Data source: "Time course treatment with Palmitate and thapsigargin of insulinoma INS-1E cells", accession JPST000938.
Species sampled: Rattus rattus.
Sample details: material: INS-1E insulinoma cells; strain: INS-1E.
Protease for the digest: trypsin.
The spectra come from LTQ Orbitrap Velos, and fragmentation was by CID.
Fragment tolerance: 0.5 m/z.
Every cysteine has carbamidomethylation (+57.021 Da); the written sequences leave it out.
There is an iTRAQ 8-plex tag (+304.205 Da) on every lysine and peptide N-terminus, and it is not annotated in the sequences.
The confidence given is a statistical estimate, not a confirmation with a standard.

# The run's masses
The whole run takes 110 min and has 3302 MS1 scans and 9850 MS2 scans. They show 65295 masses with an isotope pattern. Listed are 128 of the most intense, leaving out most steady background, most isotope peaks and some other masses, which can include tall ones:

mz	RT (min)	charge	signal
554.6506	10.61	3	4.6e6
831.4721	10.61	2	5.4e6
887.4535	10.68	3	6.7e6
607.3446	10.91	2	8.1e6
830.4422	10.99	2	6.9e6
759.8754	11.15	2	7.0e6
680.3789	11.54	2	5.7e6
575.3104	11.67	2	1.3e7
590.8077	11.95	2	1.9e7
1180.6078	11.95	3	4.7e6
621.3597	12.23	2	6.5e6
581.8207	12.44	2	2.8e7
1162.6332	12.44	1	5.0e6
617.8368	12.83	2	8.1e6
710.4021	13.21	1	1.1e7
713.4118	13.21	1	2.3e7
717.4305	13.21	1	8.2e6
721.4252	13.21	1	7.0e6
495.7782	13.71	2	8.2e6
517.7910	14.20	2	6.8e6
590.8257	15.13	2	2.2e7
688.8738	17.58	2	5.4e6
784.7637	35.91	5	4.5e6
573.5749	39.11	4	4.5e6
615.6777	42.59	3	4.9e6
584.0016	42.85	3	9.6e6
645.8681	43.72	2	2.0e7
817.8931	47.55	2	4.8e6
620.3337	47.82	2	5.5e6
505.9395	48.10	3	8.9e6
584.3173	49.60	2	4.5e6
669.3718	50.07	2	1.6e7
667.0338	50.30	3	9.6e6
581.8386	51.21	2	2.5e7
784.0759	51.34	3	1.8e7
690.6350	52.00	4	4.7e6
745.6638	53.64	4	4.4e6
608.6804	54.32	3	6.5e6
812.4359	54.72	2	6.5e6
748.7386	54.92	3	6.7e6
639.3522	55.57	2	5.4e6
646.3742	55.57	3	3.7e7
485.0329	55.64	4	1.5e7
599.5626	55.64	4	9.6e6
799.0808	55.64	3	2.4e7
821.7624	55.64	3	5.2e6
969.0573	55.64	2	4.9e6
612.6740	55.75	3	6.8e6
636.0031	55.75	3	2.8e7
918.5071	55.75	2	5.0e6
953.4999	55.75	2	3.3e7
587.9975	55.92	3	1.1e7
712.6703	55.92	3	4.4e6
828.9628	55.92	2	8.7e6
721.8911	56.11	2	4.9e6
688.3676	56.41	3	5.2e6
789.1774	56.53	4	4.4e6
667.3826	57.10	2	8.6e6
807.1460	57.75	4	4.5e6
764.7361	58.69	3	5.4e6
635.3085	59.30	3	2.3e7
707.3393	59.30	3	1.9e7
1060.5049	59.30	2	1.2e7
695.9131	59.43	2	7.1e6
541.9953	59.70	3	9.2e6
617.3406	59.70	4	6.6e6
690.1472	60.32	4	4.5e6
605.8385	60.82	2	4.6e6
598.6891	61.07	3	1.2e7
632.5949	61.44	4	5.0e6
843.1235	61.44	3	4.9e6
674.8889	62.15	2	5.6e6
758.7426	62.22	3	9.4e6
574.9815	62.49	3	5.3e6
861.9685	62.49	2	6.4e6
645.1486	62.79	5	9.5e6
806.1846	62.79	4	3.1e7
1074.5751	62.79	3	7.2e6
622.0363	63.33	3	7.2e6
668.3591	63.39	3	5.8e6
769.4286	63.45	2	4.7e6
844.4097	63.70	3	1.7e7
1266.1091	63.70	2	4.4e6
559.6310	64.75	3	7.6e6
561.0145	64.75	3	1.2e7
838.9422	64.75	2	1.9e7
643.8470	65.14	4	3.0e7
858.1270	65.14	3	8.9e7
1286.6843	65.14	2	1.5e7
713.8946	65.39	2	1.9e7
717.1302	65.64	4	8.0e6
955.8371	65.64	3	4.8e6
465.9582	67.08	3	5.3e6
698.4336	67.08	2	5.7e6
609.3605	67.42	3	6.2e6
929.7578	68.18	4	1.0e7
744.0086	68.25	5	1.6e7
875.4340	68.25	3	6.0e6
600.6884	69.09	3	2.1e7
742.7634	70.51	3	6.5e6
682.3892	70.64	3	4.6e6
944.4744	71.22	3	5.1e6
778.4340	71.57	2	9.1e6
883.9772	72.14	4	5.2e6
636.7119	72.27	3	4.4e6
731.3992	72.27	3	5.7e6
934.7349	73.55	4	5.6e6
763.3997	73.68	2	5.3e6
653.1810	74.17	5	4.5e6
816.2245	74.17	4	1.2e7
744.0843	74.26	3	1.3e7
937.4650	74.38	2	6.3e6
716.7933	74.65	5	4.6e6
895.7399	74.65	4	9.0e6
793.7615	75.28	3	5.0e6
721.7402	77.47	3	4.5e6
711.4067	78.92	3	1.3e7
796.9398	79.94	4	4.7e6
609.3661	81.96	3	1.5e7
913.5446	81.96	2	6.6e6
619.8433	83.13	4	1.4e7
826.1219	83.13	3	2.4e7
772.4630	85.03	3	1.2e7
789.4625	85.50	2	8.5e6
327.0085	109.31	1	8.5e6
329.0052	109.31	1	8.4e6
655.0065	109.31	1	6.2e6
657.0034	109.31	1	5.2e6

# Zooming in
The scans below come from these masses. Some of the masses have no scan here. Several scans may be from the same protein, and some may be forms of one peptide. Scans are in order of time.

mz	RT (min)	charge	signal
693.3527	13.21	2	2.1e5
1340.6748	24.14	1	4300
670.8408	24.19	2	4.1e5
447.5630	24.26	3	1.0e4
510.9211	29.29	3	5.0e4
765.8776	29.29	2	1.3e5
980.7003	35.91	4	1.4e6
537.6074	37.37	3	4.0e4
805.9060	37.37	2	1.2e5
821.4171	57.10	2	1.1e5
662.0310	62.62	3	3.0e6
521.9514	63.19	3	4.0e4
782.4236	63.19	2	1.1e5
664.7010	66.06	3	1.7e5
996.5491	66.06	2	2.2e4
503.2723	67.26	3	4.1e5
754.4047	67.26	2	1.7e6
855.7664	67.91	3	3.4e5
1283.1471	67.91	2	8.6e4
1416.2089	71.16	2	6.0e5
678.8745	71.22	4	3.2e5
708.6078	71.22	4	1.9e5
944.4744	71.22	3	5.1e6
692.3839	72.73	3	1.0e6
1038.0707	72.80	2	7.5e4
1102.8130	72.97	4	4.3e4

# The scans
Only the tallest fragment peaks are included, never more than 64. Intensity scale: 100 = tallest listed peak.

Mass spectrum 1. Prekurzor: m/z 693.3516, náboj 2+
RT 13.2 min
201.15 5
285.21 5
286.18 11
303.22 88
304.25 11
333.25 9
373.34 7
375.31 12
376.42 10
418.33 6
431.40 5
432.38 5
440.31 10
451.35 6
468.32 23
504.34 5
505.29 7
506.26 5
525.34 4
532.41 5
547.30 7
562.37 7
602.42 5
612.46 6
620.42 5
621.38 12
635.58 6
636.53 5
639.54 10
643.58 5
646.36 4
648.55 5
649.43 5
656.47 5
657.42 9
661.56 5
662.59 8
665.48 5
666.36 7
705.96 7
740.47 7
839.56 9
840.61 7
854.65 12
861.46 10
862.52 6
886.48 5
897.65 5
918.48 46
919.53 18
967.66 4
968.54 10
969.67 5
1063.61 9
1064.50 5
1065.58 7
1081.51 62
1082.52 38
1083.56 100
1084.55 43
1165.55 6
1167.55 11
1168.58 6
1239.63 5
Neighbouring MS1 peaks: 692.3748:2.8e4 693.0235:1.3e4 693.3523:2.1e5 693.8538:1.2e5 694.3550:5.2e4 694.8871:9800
Match: YGSQVEDQR, 0.99
Protein: Insulin-like growth factor 1 receptor (Igf1r, P24062, Rattus norvegicus)
Assigned peaks:
mz,ion
303.22,y2+
418.33,y3+
547.30,y4+
646.36,y5+
861.46,y7+
431.40,y7++
918.48,y8+
468.32,b1+
525.34,b2+
612.46,b3+
740.47,b4+
839.56,b5+
968.54,b6+
1083.56,b7+
285.21,y2-H2O+
286.18,y2-NH3+
1065.58,b7-H2O+
440.31,a1+
862.52,y7+ 13C
919.53,y8+ 13C
969.67,b6+ 13C
1084.55,b7+ 13C

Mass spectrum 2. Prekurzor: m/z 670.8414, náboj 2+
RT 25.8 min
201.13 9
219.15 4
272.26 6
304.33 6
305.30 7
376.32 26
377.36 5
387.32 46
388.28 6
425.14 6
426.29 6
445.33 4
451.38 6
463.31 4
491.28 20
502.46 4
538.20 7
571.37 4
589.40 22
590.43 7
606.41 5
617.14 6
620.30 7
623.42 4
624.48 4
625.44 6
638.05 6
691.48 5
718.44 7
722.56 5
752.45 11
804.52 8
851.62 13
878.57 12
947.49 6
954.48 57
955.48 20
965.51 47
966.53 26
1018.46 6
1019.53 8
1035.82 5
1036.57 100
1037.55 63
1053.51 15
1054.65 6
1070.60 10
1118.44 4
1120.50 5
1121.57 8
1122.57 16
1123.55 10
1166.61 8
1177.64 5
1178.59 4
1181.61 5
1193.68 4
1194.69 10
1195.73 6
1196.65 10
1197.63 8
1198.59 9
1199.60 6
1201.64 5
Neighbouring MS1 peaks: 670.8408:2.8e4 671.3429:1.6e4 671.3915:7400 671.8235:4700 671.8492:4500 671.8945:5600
Match: ASCESDVLR, 0.99
Protein: Insulin-like growth factor 1 receptor (Igf1r, P24062, Rattus norvegicus)
Assigned peaks:
mz,ion
387.32,y3+
502.46,y4+
589.40,y5+
718.44,y6+
878.57,y7+
965.51,y8+
376.32,b1+
463.31,b2+
623.42,b3+
752.45,b4+
954.48,b6+
1053.51,b7+
1166.61,b8+
571.37,y5-H2O+
947.49,y8-H2O+
445.33,b2-H2O+
377.36,b1+ 13C
388.28,y3+ 13C
590.43,y5+ 13C
955.48,b6+ 13C
966.53,y8+ 13C
1054.65,b7+ 13C

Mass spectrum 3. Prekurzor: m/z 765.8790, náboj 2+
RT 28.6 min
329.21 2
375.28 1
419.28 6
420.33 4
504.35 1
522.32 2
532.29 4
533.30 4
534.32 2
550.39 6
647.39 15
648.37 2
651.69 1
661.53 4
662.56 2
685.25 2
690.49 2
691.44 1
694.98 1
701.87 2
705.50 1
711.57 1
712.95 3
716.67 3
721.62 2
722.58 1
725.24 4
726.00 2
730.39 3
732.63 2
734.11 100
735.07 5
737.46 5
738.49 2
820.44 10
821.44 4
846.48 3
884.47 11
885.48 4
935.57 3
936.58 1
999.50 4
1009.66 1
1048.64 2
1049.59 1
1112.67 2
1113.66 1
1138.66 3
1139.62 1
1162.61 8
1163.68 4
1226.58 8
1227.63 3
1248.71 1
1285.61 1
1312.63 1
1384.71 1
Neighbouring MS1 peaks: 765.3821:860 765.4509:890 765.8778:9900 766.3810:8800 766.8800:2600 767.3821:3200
Match: NLDAQYEM(ox)AR, 0.99
Protein: Arginine/serine-rich coiled-coil protein 2 (Rsrc2, Q5PQR4, Rattus norvegicus)
Assigned peaks:
mz,ion
685.25,y5+
884.47,y7+
999.50,y8+
419.28,b1+
532.29,b2+
647.39,b3+
846.48,b5+
1138.66,b7+
648.37,b3+ 13C
885.48,y7+ 13C
1139.62,b7+ 13C

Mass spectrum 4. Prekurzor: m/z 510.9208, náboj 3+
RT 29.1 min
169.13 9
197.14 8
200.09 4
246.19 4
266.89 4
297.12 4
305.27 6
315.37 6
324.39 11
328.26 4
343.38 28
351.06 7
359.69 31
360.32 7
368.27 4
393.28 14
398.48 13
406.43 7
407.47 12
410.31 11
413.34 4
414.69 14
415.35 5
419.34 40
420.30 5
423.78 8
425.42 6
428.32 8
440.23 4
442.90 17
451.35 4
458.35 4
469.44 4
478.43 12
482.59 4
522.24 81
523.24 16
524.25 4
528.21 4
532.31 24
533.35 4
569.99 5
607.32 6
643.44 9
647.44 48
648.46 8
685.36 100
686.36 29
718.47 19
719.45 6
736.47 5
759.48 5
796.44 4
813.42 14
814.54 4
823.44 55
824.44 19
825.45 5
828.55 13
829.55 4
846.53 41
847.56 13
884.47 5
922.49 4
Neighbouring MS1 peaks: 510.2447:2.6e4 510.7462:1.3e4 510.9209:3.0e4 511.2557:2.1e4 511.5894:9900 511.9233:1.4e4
The same neutral mass as scan 3, at another charge and at about the same time. The peaks in common include scan 3's b1+, b2+, b3+, b5+, y5+ and y7+.
Match: NLDAQYEM(ox)AR, 0.99
Protein: Arginine/serine-rich coiled-coil protein 2 (Rsrc2, Q5PQR4, Rattus norvegicus)
Assigned peaks:
mz,ion
246.19,y2+
393.28,y3+
197.14,y3++
522.24,y4+
685.36,y5+
343.38,y5++
813.42,y6+
407.47,y6++
884.47,y7+
442.90,y7++
419.34,b1+
532.31,b2+
647.44,b3+
324.39,b3++
718.47,b4+
846.53,b5+
423.78,b5++
569.99,b7++
643.44,b8++
398.48,y6-H2O++
828.55,b5-H2O+
420.30,b1+ 13C
523.24,y4+ 13C
533.35,b2+ 13C
648.46,b3+ 13C
686.36,y5+ 13C
719.45,b4+ 13C
814.54,y6+ 13C
829.55,b5-H2O+ 13C
847.56,b5+ 13C

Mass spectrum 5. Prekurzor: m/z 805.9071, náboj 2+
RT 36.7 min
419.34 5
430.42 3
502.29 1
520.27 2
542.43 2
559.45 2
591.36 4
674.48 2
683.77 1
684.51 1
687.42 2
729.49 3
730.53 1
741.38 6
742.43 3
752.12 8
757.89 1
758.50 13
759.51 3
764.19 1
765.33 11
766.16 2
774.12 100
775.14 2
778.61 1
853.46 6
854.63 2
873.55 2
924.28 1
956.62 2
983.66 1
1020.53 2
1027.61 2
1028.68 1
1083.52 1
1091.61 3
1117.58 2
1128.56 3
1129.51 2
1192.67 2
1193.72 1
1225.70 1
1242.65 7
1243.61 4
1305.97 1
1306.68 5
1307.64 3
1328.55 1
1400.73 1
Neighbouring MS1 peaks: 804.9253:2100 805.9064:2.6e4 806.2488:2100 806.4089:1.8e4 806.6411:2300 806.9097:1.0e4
Match: NTAM(ox)DAQEALAR, 0.99
Protein: Arginine/serine-rich coiled-coil protein 2 (Rsrc2, Q5PQR4, Rattus norvegicus)
Assigned peaks:
mz,ion
430.42,y4+
559.45,y5+
758.50,y7+
873.55,y8+
1091.61,y10+
1192.67,y11+
419.34,b1+
591.36,b3+
853.46,b5+
542.43,y5-NH3+
741.38,y7-NH3+
742.43,y7-NH3+ 13C
759.51,y7+ 13C
854.63,b5+ 13C
1193.72,y11+ 13C

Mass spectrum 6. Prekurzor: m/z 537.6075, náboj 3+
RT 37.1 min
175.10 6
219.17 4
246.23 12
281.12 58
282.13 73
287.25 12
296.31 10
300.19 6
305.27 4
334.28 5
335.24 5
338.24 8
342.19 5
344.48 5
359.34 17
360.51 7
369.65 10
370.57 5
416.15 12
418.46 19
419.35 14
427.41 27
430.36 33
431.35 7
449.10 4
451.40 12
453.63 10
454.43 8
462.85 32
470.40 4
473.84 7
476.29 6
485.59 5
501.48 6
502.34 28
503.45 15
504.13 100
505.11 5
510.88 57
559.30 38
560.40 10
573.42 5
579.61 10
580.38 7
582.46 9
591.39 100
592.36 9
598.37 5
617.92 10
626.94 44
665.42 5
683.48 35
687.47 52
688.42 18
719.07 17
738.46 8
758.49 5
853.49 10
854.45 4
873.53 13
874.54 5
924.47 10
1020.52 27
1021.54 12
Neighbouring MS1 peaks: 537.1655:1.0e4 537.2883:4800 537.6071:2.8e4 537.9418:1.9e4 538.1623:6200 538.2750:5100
The same neutral mass as scan 5, at another charge and at about the same time. Shared peaks include that scan's b5+, y4+, y5+, y7+ and y8+.
Match: NTAM(ox)DAQEALAR, 0.99
Protein: Arginine/serine-rich coiled-coil protein 2 (Rsrc2, Q5PQR4, Rattus norvegicus)
Assigned peaks:
mz,ion
175.10,y1+
246.23,y2+
359.34,y3+
430.36,y4+
559.30,y5+
687.47,y6+
344.48,y6++
758.49,y7+
873.53,y8+
1020.52,y9+
510.88,y9++
296.31,b3++
738.46,b4+
853.49,b5+
427.41,b5++
924.47,b6+
462.85,b6++
626.94,b9++
683.48,b10++
719.07,b11++
342.19,y3-NH3+
573.42,b3-H2O+
582.46,b8-H2O++
617.92,b9-H2O++
591.39,b3+ or b8++
431.35,y4+ 13C
560.40,y5+ 13C
688.42,y6+ 13C
854.45,b5+ 13C
874.54,y8+ 13C
1021.54,y9+ 13C

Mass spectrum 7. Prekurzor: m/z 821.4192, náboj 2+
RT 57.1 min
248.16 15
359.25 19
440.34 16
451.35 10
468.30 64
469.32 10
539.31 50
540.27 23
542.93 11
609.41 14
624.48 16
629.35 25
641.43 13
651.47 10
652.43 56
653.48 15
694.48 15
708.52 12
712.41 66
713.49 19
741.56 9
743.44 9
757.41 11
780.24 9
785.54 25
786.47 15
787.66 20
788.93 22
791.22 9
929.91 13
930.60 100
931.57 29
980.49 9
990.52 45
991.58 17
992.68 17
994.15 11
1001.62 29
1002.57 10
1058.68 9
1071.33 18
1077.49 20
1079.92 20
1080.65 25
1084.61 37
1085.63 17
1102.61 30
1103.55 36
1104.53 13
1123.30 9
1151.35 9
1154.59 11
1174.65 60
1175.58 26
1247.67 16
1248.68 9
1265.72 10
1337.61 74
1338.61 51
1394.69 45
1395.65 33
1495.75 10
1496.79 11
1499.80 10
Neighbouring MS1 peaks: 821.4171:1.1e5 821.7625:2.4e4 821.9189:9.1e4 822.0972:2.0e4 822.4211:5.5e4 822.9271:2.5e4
Match: not identified

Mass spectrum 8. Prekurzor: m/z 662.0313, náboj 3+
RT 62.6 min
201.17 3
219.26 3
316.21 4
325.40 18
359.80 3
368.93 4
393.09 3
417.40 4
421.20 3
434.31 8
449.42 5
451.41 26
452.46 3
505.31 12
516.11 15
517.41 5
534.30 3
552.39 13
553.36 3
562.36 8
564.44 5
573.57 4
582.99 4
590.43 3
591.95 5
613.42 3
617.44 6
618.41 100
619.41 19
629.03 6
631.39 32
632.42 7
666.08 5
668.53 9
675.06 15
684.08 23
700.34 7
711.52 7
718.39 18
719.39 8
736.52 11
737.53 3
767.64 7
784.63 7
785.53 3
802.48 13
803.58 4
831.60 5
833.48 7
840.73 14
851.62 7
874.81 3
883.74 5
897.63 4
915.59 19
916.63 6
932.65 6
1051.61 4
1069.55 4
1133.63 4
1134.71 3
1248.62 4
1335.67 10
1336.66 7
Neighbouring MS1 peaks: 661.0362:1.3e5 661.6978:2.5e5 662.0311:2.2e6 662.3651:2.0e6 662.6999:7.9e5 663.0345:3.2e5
Match: no confident match

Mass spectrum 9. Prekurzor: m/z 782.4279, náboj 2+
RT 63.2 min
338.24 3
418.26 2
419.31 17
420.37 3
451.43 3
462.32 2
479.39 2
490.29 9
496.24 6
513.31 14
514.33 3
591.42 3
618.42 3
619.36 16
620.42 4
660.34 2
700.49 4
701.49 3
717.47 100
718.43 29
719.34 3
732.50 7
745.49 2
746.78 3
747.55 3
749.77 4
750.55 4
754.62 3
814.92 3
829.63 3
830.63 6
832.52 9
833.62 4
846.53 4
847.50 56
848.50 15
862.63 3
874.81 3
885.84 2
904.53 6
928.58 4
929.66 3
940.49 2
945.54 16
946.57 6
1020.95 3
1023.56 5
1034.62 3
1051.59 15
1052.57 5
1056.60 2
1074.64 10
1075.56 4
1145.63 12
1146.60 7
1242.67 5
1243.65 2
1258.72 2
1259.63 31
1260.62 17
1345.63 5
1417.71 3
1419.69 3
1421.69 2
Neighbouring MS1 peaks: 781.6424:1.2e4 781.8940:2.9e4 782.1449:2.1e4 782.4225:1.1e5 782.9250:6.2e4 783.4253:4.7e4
Match: NAELDGFPQLR, 0.90
Protein: Kinase suppressor of ras 2 (Ksr2, M0RBD3, Rattus norvegicus)
Assigned peaks:
mz,ion
513.31,y4+
660.34,y5+
717.47,y6+
832.52,y7+
945.54,y8+
1074.64,y9+
1145.63,y10+
419.31,b1+
490.29,b2+
619.36,b3+
732.50,b4+
847.50,b5+
904.53,b6+
1051.59,b7+
496.24,y4-NH3+
700.49,y6-NH3+
928.58,y8-NH3+
1056.60,y9-H2O+
829.63,b5-H2O+
1034.62,b7-NH3+
1258.72,b9-H2O+
1259.63,b9-NH3+
462.32,a2+
591.42,a3+
1023.56,a7+
420.37,b1+ 13C
514.33,y4+ 13C
620.42,b3+ 13C
718.43,y6+ 13C
833.62,y7+ 13C
848.50,b5+ 13C
929.66,y8-NH3+ 13C
946.57,y8+ 13C
1052.57,b7+ 13C
1075.56,y9+ 13C
1146.60,y10+ 13C
1260.62,b9-NH3+ 13C

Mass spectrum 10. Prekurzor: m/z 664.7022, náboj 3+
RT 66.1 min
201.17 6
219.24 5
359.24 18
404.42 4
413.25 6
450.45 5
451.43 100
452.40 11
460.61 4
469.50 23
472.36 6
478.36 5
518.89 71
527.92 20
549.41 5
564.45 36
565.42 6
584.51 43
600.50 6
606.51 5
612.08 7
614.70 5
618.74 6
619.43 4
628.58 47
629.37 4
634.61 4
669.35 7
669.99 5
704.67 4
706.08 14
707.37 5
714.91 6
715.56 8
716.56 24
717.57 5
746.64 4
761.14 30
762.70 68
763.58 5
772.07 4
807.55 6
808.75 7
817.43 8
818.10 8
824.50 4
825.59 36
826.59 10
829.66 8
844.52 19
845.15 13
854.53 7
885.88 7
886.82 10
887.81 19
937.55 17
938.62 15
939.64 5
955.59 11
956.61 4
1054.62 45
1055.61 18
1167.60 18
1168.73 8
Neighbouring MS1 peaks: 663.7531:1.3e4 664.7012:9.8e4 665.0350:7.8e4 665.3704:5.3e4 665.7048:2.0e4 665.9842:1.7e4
Match: EGDTFTVICTIK, 0.98
Protein: Mast/stem cell growth factor receptor (Kit, Q63116, Rattus norvegicus)
Assigned peaks:
mz,ion
451.43,y1+
564.45,y2+
825.59,y4+
938.62,y5+
606.51,b3+
707.37,b4+
854.53,b5+
955.59,b6+
478.36,b6++
1054.62,b7+
527.92,b7++
1167.60,b8+
584.51,b8++
714.91,b10++
807.55,y4-H2O+
937.55,b6-H2O+
469.50,b6-H2O++
706.08,b10-H2O++
762.70,b11-H2O++
518.89,b7-H2O++ or y6++
452.40,y1+ 13C
565.42,y2+ 13C
826.59,y4+ 13C
939.64,y5+ 13C
956.61,b6+ 13C
1055.61,b7+ 13C
1168.73,b8+ 13C

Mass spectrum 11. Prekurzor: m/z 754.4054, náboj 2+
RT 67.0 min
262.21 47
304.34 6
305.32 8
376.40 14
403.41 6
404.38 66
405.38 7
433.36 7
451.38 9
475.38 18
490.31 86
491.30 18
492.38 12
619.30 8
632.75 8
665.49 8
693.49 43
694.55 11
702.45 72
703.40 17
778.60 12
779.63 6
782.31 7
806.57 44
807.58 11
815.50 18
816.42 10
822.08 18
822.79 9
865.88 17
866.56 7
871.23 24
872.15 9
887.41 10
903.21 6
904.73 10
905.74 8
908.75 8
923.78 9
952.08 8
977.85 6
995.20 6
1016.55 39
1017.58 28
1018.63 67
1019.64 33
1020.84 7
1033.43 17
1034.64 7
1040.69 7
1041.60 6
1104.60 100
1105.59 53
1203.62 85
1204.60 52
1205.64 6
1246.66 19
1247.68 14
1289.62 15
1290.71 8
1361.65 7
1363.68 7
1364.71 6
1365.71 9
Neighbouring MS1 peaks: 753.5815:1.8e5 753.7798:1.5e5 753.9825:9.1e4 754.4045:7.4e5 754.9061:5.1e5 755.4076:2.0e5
Match: VAW(diox)IPDVESR, 0.90
Protein: Secretogranin-2 (Scg2, P10362, Rattus norvegicus)
Assigned peaks:
mz,ion
262.21,y2+
490.31,y4+
702.45,y6+
815.50,y7+
1033.43,y8+
1104.60,y9+
404.38,b1+
475.38,b2+
693.49,b3+
806.57,b4+
1018.63,b6+
1246.66,b8+
1016.55,y8-NH3+
376.40,a1+
665.49,a3+
778.60,a4+
405.38,b1+ 13C
491.30,y4+ 13C
694.55,b3+ 13C
703.40,y6+ 13C
807.58,b4+ 13C
816.42,y7+ 13C
1017.58,y8-NH3+ 13C
1019.64,b6+ 13C
1105.59,y9+ 13C
1247.68,b8+ 13C

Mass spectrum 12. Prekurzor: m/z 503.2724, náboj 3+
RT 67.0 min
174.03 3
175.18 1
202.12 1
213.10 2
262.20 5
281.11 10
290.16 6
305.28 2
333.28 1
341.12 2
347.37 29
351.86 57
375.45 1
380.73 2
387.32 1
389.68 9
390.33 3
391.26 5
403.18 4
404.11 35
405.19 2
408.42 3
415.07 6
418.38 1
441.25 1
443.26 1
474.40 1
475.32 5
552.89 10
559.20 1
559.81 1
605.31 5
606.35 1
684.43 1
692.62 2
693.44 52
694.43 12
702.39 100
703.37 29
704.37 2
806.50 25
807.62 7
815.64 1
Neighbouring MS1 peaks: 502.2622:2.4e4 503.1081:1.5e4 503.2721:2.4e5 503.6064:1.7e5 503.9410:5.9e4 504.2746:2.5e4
Same neutral mass as scan 11, in a different charge state and at about the same time. Recurring here: that scan's b2+, b3+, b4+, y2+ and y6+.
Match: VAW(diox)IPDVESR, 0.90
Protein: Secretogranin-2 (Scg2, P10362, Rattus norvegicus)
Assigned peaks:
mz,ion
262.20,y2+
391.26,y3+
605.31,y5+
702.39,y6+
351.86,y6++
408.42,y7++
552.89,y9++
475.32,b2+
693.44,b3+
347.37,b3++
806.50,b4+
606.35,y5+ 13C
694.43,b3+ 13C
703.37,y6+ 13C
807.62,b4+ 13C

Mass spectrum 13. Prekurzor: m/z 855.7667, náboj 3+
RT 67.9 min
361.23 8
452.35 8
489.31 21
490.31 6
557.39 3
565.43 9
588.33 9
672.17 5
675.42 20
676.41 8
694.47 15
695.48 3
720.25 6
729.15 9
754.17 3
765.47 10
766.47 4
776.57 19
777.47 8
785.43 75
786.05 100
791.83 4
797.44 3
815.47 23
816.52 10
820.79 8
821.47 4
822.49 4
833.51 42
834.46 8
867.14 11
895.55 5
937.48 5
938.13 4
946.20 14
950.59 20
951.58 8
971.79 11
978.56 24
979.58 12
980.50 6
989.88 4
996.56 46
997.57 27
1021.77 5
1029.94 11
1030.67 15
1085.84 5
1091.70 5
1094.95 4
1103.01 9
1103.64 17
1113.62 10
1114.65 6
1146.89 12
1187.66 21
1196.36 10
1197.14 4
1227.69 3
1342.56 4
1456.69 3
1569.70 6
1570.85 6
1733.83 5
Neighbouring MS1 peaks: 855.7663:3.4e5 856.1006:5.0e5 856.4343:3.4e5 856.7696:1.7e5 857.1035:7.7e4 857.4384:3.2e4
Match: FIEAGQYNDNLYGTSVQSVR, 0.99
Protein: Disks large homolog 2 (Dlg2, Q63622, Rattus norvegicus)
Assigned peaks:
mz,ion
361.23,y3+
489.31,y4+
588.33,y5+
675.42,y6+
776.57,y7+
833.51,y8+
996.56,y9+
452.35,b1+
565.43,b2+
694.47,b3+
765.47,b4+
822.49,b5+
950.59,b6+
1113.62,b7+
557.39,b7++
1227.69,b8+
1342.56,b9+
1456.69,b10+
729.15,b10++
1569.70,b11+
785.43,b11++
867.14,b12++
895.55,b13++
946.20,b14++
1103.01,b17++
1146.89,b18++
1196.36,b19++
815.47,y8-H2O+
978.56,y9-H2O+
1091.70,y10-H2O+
490.31,y4+ 13C
695.48,b3+ 13C
766.47,b4+ 13C
777.47,y7+ 13C
834.46,y8+ 13C
951.58,b6+ 13C
979.58,y9-H2O+ 13C
997.57,y9+ 13C
1114.65,b7+ 13C
1570.85,b11+ 13C

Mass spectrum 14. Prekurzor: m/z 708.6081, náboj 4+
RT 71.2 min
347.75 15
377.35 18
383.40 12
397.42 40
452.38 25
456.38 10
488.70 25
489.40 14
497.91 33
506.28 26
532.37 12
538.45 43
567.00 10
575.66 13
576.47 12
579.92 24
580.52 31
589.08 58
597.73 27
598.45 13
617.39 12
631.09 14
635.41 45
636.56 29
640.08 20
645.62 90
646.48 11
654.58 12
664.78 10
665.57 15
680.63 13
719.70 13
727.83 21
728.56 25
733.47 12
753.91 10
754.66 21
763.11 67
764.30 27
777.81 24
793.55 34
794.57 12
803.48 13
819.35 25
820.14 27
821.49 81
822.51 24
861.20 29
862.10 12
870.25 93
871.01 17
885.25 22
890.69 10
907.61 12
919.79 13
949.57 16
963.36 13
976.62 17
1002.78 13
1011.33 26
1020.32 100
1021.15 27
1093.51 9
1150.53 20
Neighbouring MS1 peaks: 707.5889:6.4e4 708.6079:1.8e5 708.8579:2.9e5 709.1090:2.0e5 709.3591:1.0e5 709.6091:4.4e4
Match: FQNVNSVTLFVQSNQGEEETTR, 0.99
Protein: Thioredoxin-like protein 1 (Txnl1, Q920J4, Rattus norvegicus)
Assigned peaks:
mz,ion
377.35,y3+
506.28,y4+
635.41,y5+
821.49,y7+
949.57,y8+
532.37,y9++
1150.53,y10+
640.08,y11++
763.11,y13++
870.25,y15++
919.79,y16++
963.36,y17++
1020.32,y18++
452.38,b1+
580.52,b2+
793.55,b4+
397.42,b4++
907.61,b5+
497.91,b6++
777.81,b11++
885.25,b13++
617.39,y5-H2O+
803.48,y7-H2O+
976.62,b6-H2O+
794.57,b4+ 13C
822.51,y7+ 13C

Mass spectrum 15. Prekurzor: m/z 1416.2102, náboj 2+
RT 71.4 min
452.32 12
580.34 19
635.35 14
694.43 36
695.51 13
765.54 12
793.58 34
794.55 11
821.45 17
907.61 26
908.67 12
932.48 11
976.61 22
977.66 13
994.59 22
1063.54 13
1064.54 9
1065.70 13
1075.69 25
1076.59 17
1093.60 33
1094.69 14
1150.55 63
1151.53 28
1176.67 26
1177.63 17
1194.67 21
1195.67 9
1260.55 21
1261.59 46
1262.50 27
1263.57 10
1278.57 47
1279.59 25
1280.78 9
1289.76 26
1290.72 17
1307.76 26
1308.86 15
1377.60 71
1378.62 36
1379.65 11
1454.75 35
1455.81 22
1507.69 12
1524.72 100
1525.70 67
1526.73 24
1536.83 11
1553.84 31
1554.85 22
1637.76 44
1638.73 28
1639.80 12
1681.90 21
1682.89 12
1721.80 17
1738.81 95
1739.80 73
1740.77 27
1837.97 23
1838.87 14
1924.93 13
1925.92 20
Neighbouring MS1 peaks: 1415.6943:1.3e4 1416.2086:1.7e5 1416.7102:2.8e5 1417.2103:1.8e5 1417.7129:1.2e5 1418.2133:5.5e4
The same neutral mass as scan 14, at another charge and at about the same time. The peaks in common include that scan's b1+, b2+, b4+, b5+, y5+, y7+ and y10+.
Match: FQNVNSVTLFVQSNQGEEETTR, 0.99
Protein: Thioredoxin-like protein 1 (Txnl1, Q920J4, Rattus norvegicus)
Assigned peaks:
mz,ion
635.35,y5+
821.45,y7+
1063.54,y9+
1150.55,y10+
1278.57,y11+
1377.60,y12+
1524.72,y13+
1637.76,y14+
1738.81,y15+
1837.97,y16+
1924.93,y17+
452.32,b1+
580.34,b2+
694.43,b3+
793.58,b4+
907.61,b5+
994.59,b6+
1093.60,b7+
1194.67,b8+
1307.76,b9+
1454.75,b10+
1553.84,b11+
1681.90,b12+
932.48,y8-NH3+
1260.55,y11-H2O+
1507.69,y13-NH3+
1721.80,y15-NH3+
976.61,b6-H2O+
1075.69,b7-H2O+
1176.67,b8-H2O+
1289.76,b9-H2O+
1536.83,b11-NH3+
765.54,a4+
1065.70,a7+
695.51,b3+ 13C
794.55,b4+ 13C
908.67,b5+ 13C
977.66,b6-H2O+ 13C
1064.54,y9+ 13C
1094.69,b7+ 13C
1151.53,y10+ 13C
1195.67,b8+ 13C
1279.59,y11+ 13C
1308.86,b9+ 13C
1378.62,y12+ 13C
1455.81,b10+ 13C
1525.70,y13+ 13C
1554.85,b11+ 13C
1638.73,y14+ 13C
1682.89,b12+ 13C
1739.80,y15+ 13C
1838.87,y16+ 13C

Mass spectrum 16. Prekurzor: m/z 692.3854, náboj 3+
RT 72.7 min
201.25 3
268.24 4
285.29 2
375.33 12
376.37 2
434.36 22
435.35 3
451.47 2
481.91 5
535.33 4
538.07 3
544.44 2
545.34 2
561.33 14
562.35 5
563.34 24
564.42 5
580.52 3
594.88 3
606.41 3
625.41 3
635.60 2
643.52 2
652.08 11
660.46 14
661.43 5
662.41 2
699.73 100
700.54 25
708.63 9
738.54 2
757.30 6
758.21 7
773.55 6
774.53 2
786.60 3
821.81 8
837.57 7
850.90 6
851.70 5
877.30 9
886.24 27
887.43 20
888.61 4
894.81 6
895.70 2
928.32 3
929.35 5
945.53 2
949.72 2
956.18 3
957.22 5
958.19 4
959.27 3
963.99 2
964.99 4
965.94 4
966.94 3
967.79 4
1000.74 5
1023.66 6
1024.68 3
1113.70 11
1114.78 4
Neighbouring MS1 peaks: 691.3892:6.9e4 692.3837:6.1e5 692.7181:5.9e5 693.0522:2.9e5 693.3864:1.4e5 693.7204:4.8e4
Match: EEDQRLINLVGESLR, 0.99
Protein: Large proline-rich protein BAG6 (Bag6, Q6MG49, Rattus norvegicus)
Assigned peaks:
mz,ion
375.33,y3+
561.33,y5+
660.46,y6+
773.55,y7+
1000.74,y9+
1113.70,y10+
635.60,y11++
699.73,y12++
434.36,b1+
563.34,b2+
594.88,b7++
652.08,b8++
708.63,b9++
786.60,b11++
545.34,b2-H2O+
945.53,b5-NH3+
376.37,y3+ 13C
562.35,y5+ 13C
564.42,b2+ 13C
661.43,y6+ 13C
774.53,y7+ 13C
1114.78,y10+ 13C

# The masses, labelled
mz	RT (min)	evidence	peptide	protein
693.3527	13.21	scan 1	YGSQVEDQR	Igf1r
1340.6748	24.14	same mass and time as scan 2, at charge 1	ASCESDVLR	Igf1r
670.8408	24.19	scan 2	ASCESDVLR	Igf1r
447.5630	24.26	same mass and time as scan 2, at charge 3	ASCESDVLR	Igf1r
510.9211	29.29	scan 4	NLDAQYEM(ox)AR	Rsrc2
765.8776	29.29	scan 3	NLDAQYEM(ox)AR	Rsrc2
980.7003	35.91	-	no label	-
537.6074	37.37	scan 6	NTAM(ox)DAQEALAR	Rsrc2
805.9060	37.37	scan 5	NTAM(ox)DAQEALAR	Rsrc2
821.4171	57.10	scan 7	no label	-
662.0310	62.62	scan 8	no label	-
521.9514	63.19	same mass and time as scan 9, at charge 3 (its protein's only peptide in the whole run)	NAELDGFPQLR	Ksr2 (rests on one peptide)
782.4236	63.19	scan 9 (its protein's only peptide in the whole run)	NAELDGFPQLR	Ksr2 (rests on one peptide)
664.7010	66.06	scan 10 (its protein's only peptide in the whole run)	EGDTFTVICTIK	Kit (rests on one peptide)
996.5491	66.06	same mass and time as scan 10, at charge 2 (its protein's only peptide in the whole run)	EGDTFTVICTIK	Kit (rests on one peptide)
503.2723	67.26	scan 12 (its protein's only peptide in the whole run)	VAW(diox)IPDVESR	Scg2 (rests on one peptide)
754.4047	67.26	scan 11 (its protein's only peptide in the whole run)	VAW(diox)IPDVESR	Scg2 (rests on one peptide)
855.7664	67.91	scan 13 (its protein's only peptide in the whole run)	FIEAGQYNDNLYGTSVQSVR	Dlg2 (rests on one peptide)
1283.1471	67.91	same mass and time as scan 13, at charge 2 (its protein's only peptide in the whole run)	FIEAGQYNDNLYGTSVQSVR	Dlg2 (rests on one peptide)
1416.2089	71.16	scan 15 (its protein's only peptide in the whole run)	FQNVNSVTLFVQSNQGEEETTR	Txnl1 (rests on one peptide)
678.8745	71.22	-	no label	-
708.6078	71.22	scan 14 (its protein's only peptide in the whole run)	FQNVNSVTLFVQSNQGEEETTR	Txnl1 (rests on one peptide)
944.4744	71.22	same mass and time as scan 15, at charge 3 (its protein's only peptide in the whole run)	FQNVNSVTLFVQSNQGEEETTR	Txnl1 (rests on one peptide)
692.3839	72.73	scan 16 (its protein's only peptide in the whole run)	EEDQRLINLVGESLR	Bag6 (rests on one peptide)
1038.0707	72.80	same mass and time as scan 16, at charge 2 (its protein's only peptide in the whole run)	EEDQRLINLVGESLR	Bag6 (rests on one peptide)
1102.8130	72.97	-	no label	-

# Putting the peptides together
- Scans 1 and 2: 2 peptides of Insulin-like growth factor 1 receptor (Igf1r, P24062, Rattus norvegicus). These scans cover residues 487-495 and 870-878 of its 1370 residues.
- Scans 3, 4, 5 and 6: 2 peptides of Arginine/serine-rich coiled-coil protein 2 (Rsrc2, Q5PQR4, Rattus norvegicus). These scans cover residues 171-182 and 344-353 of its 376 residues.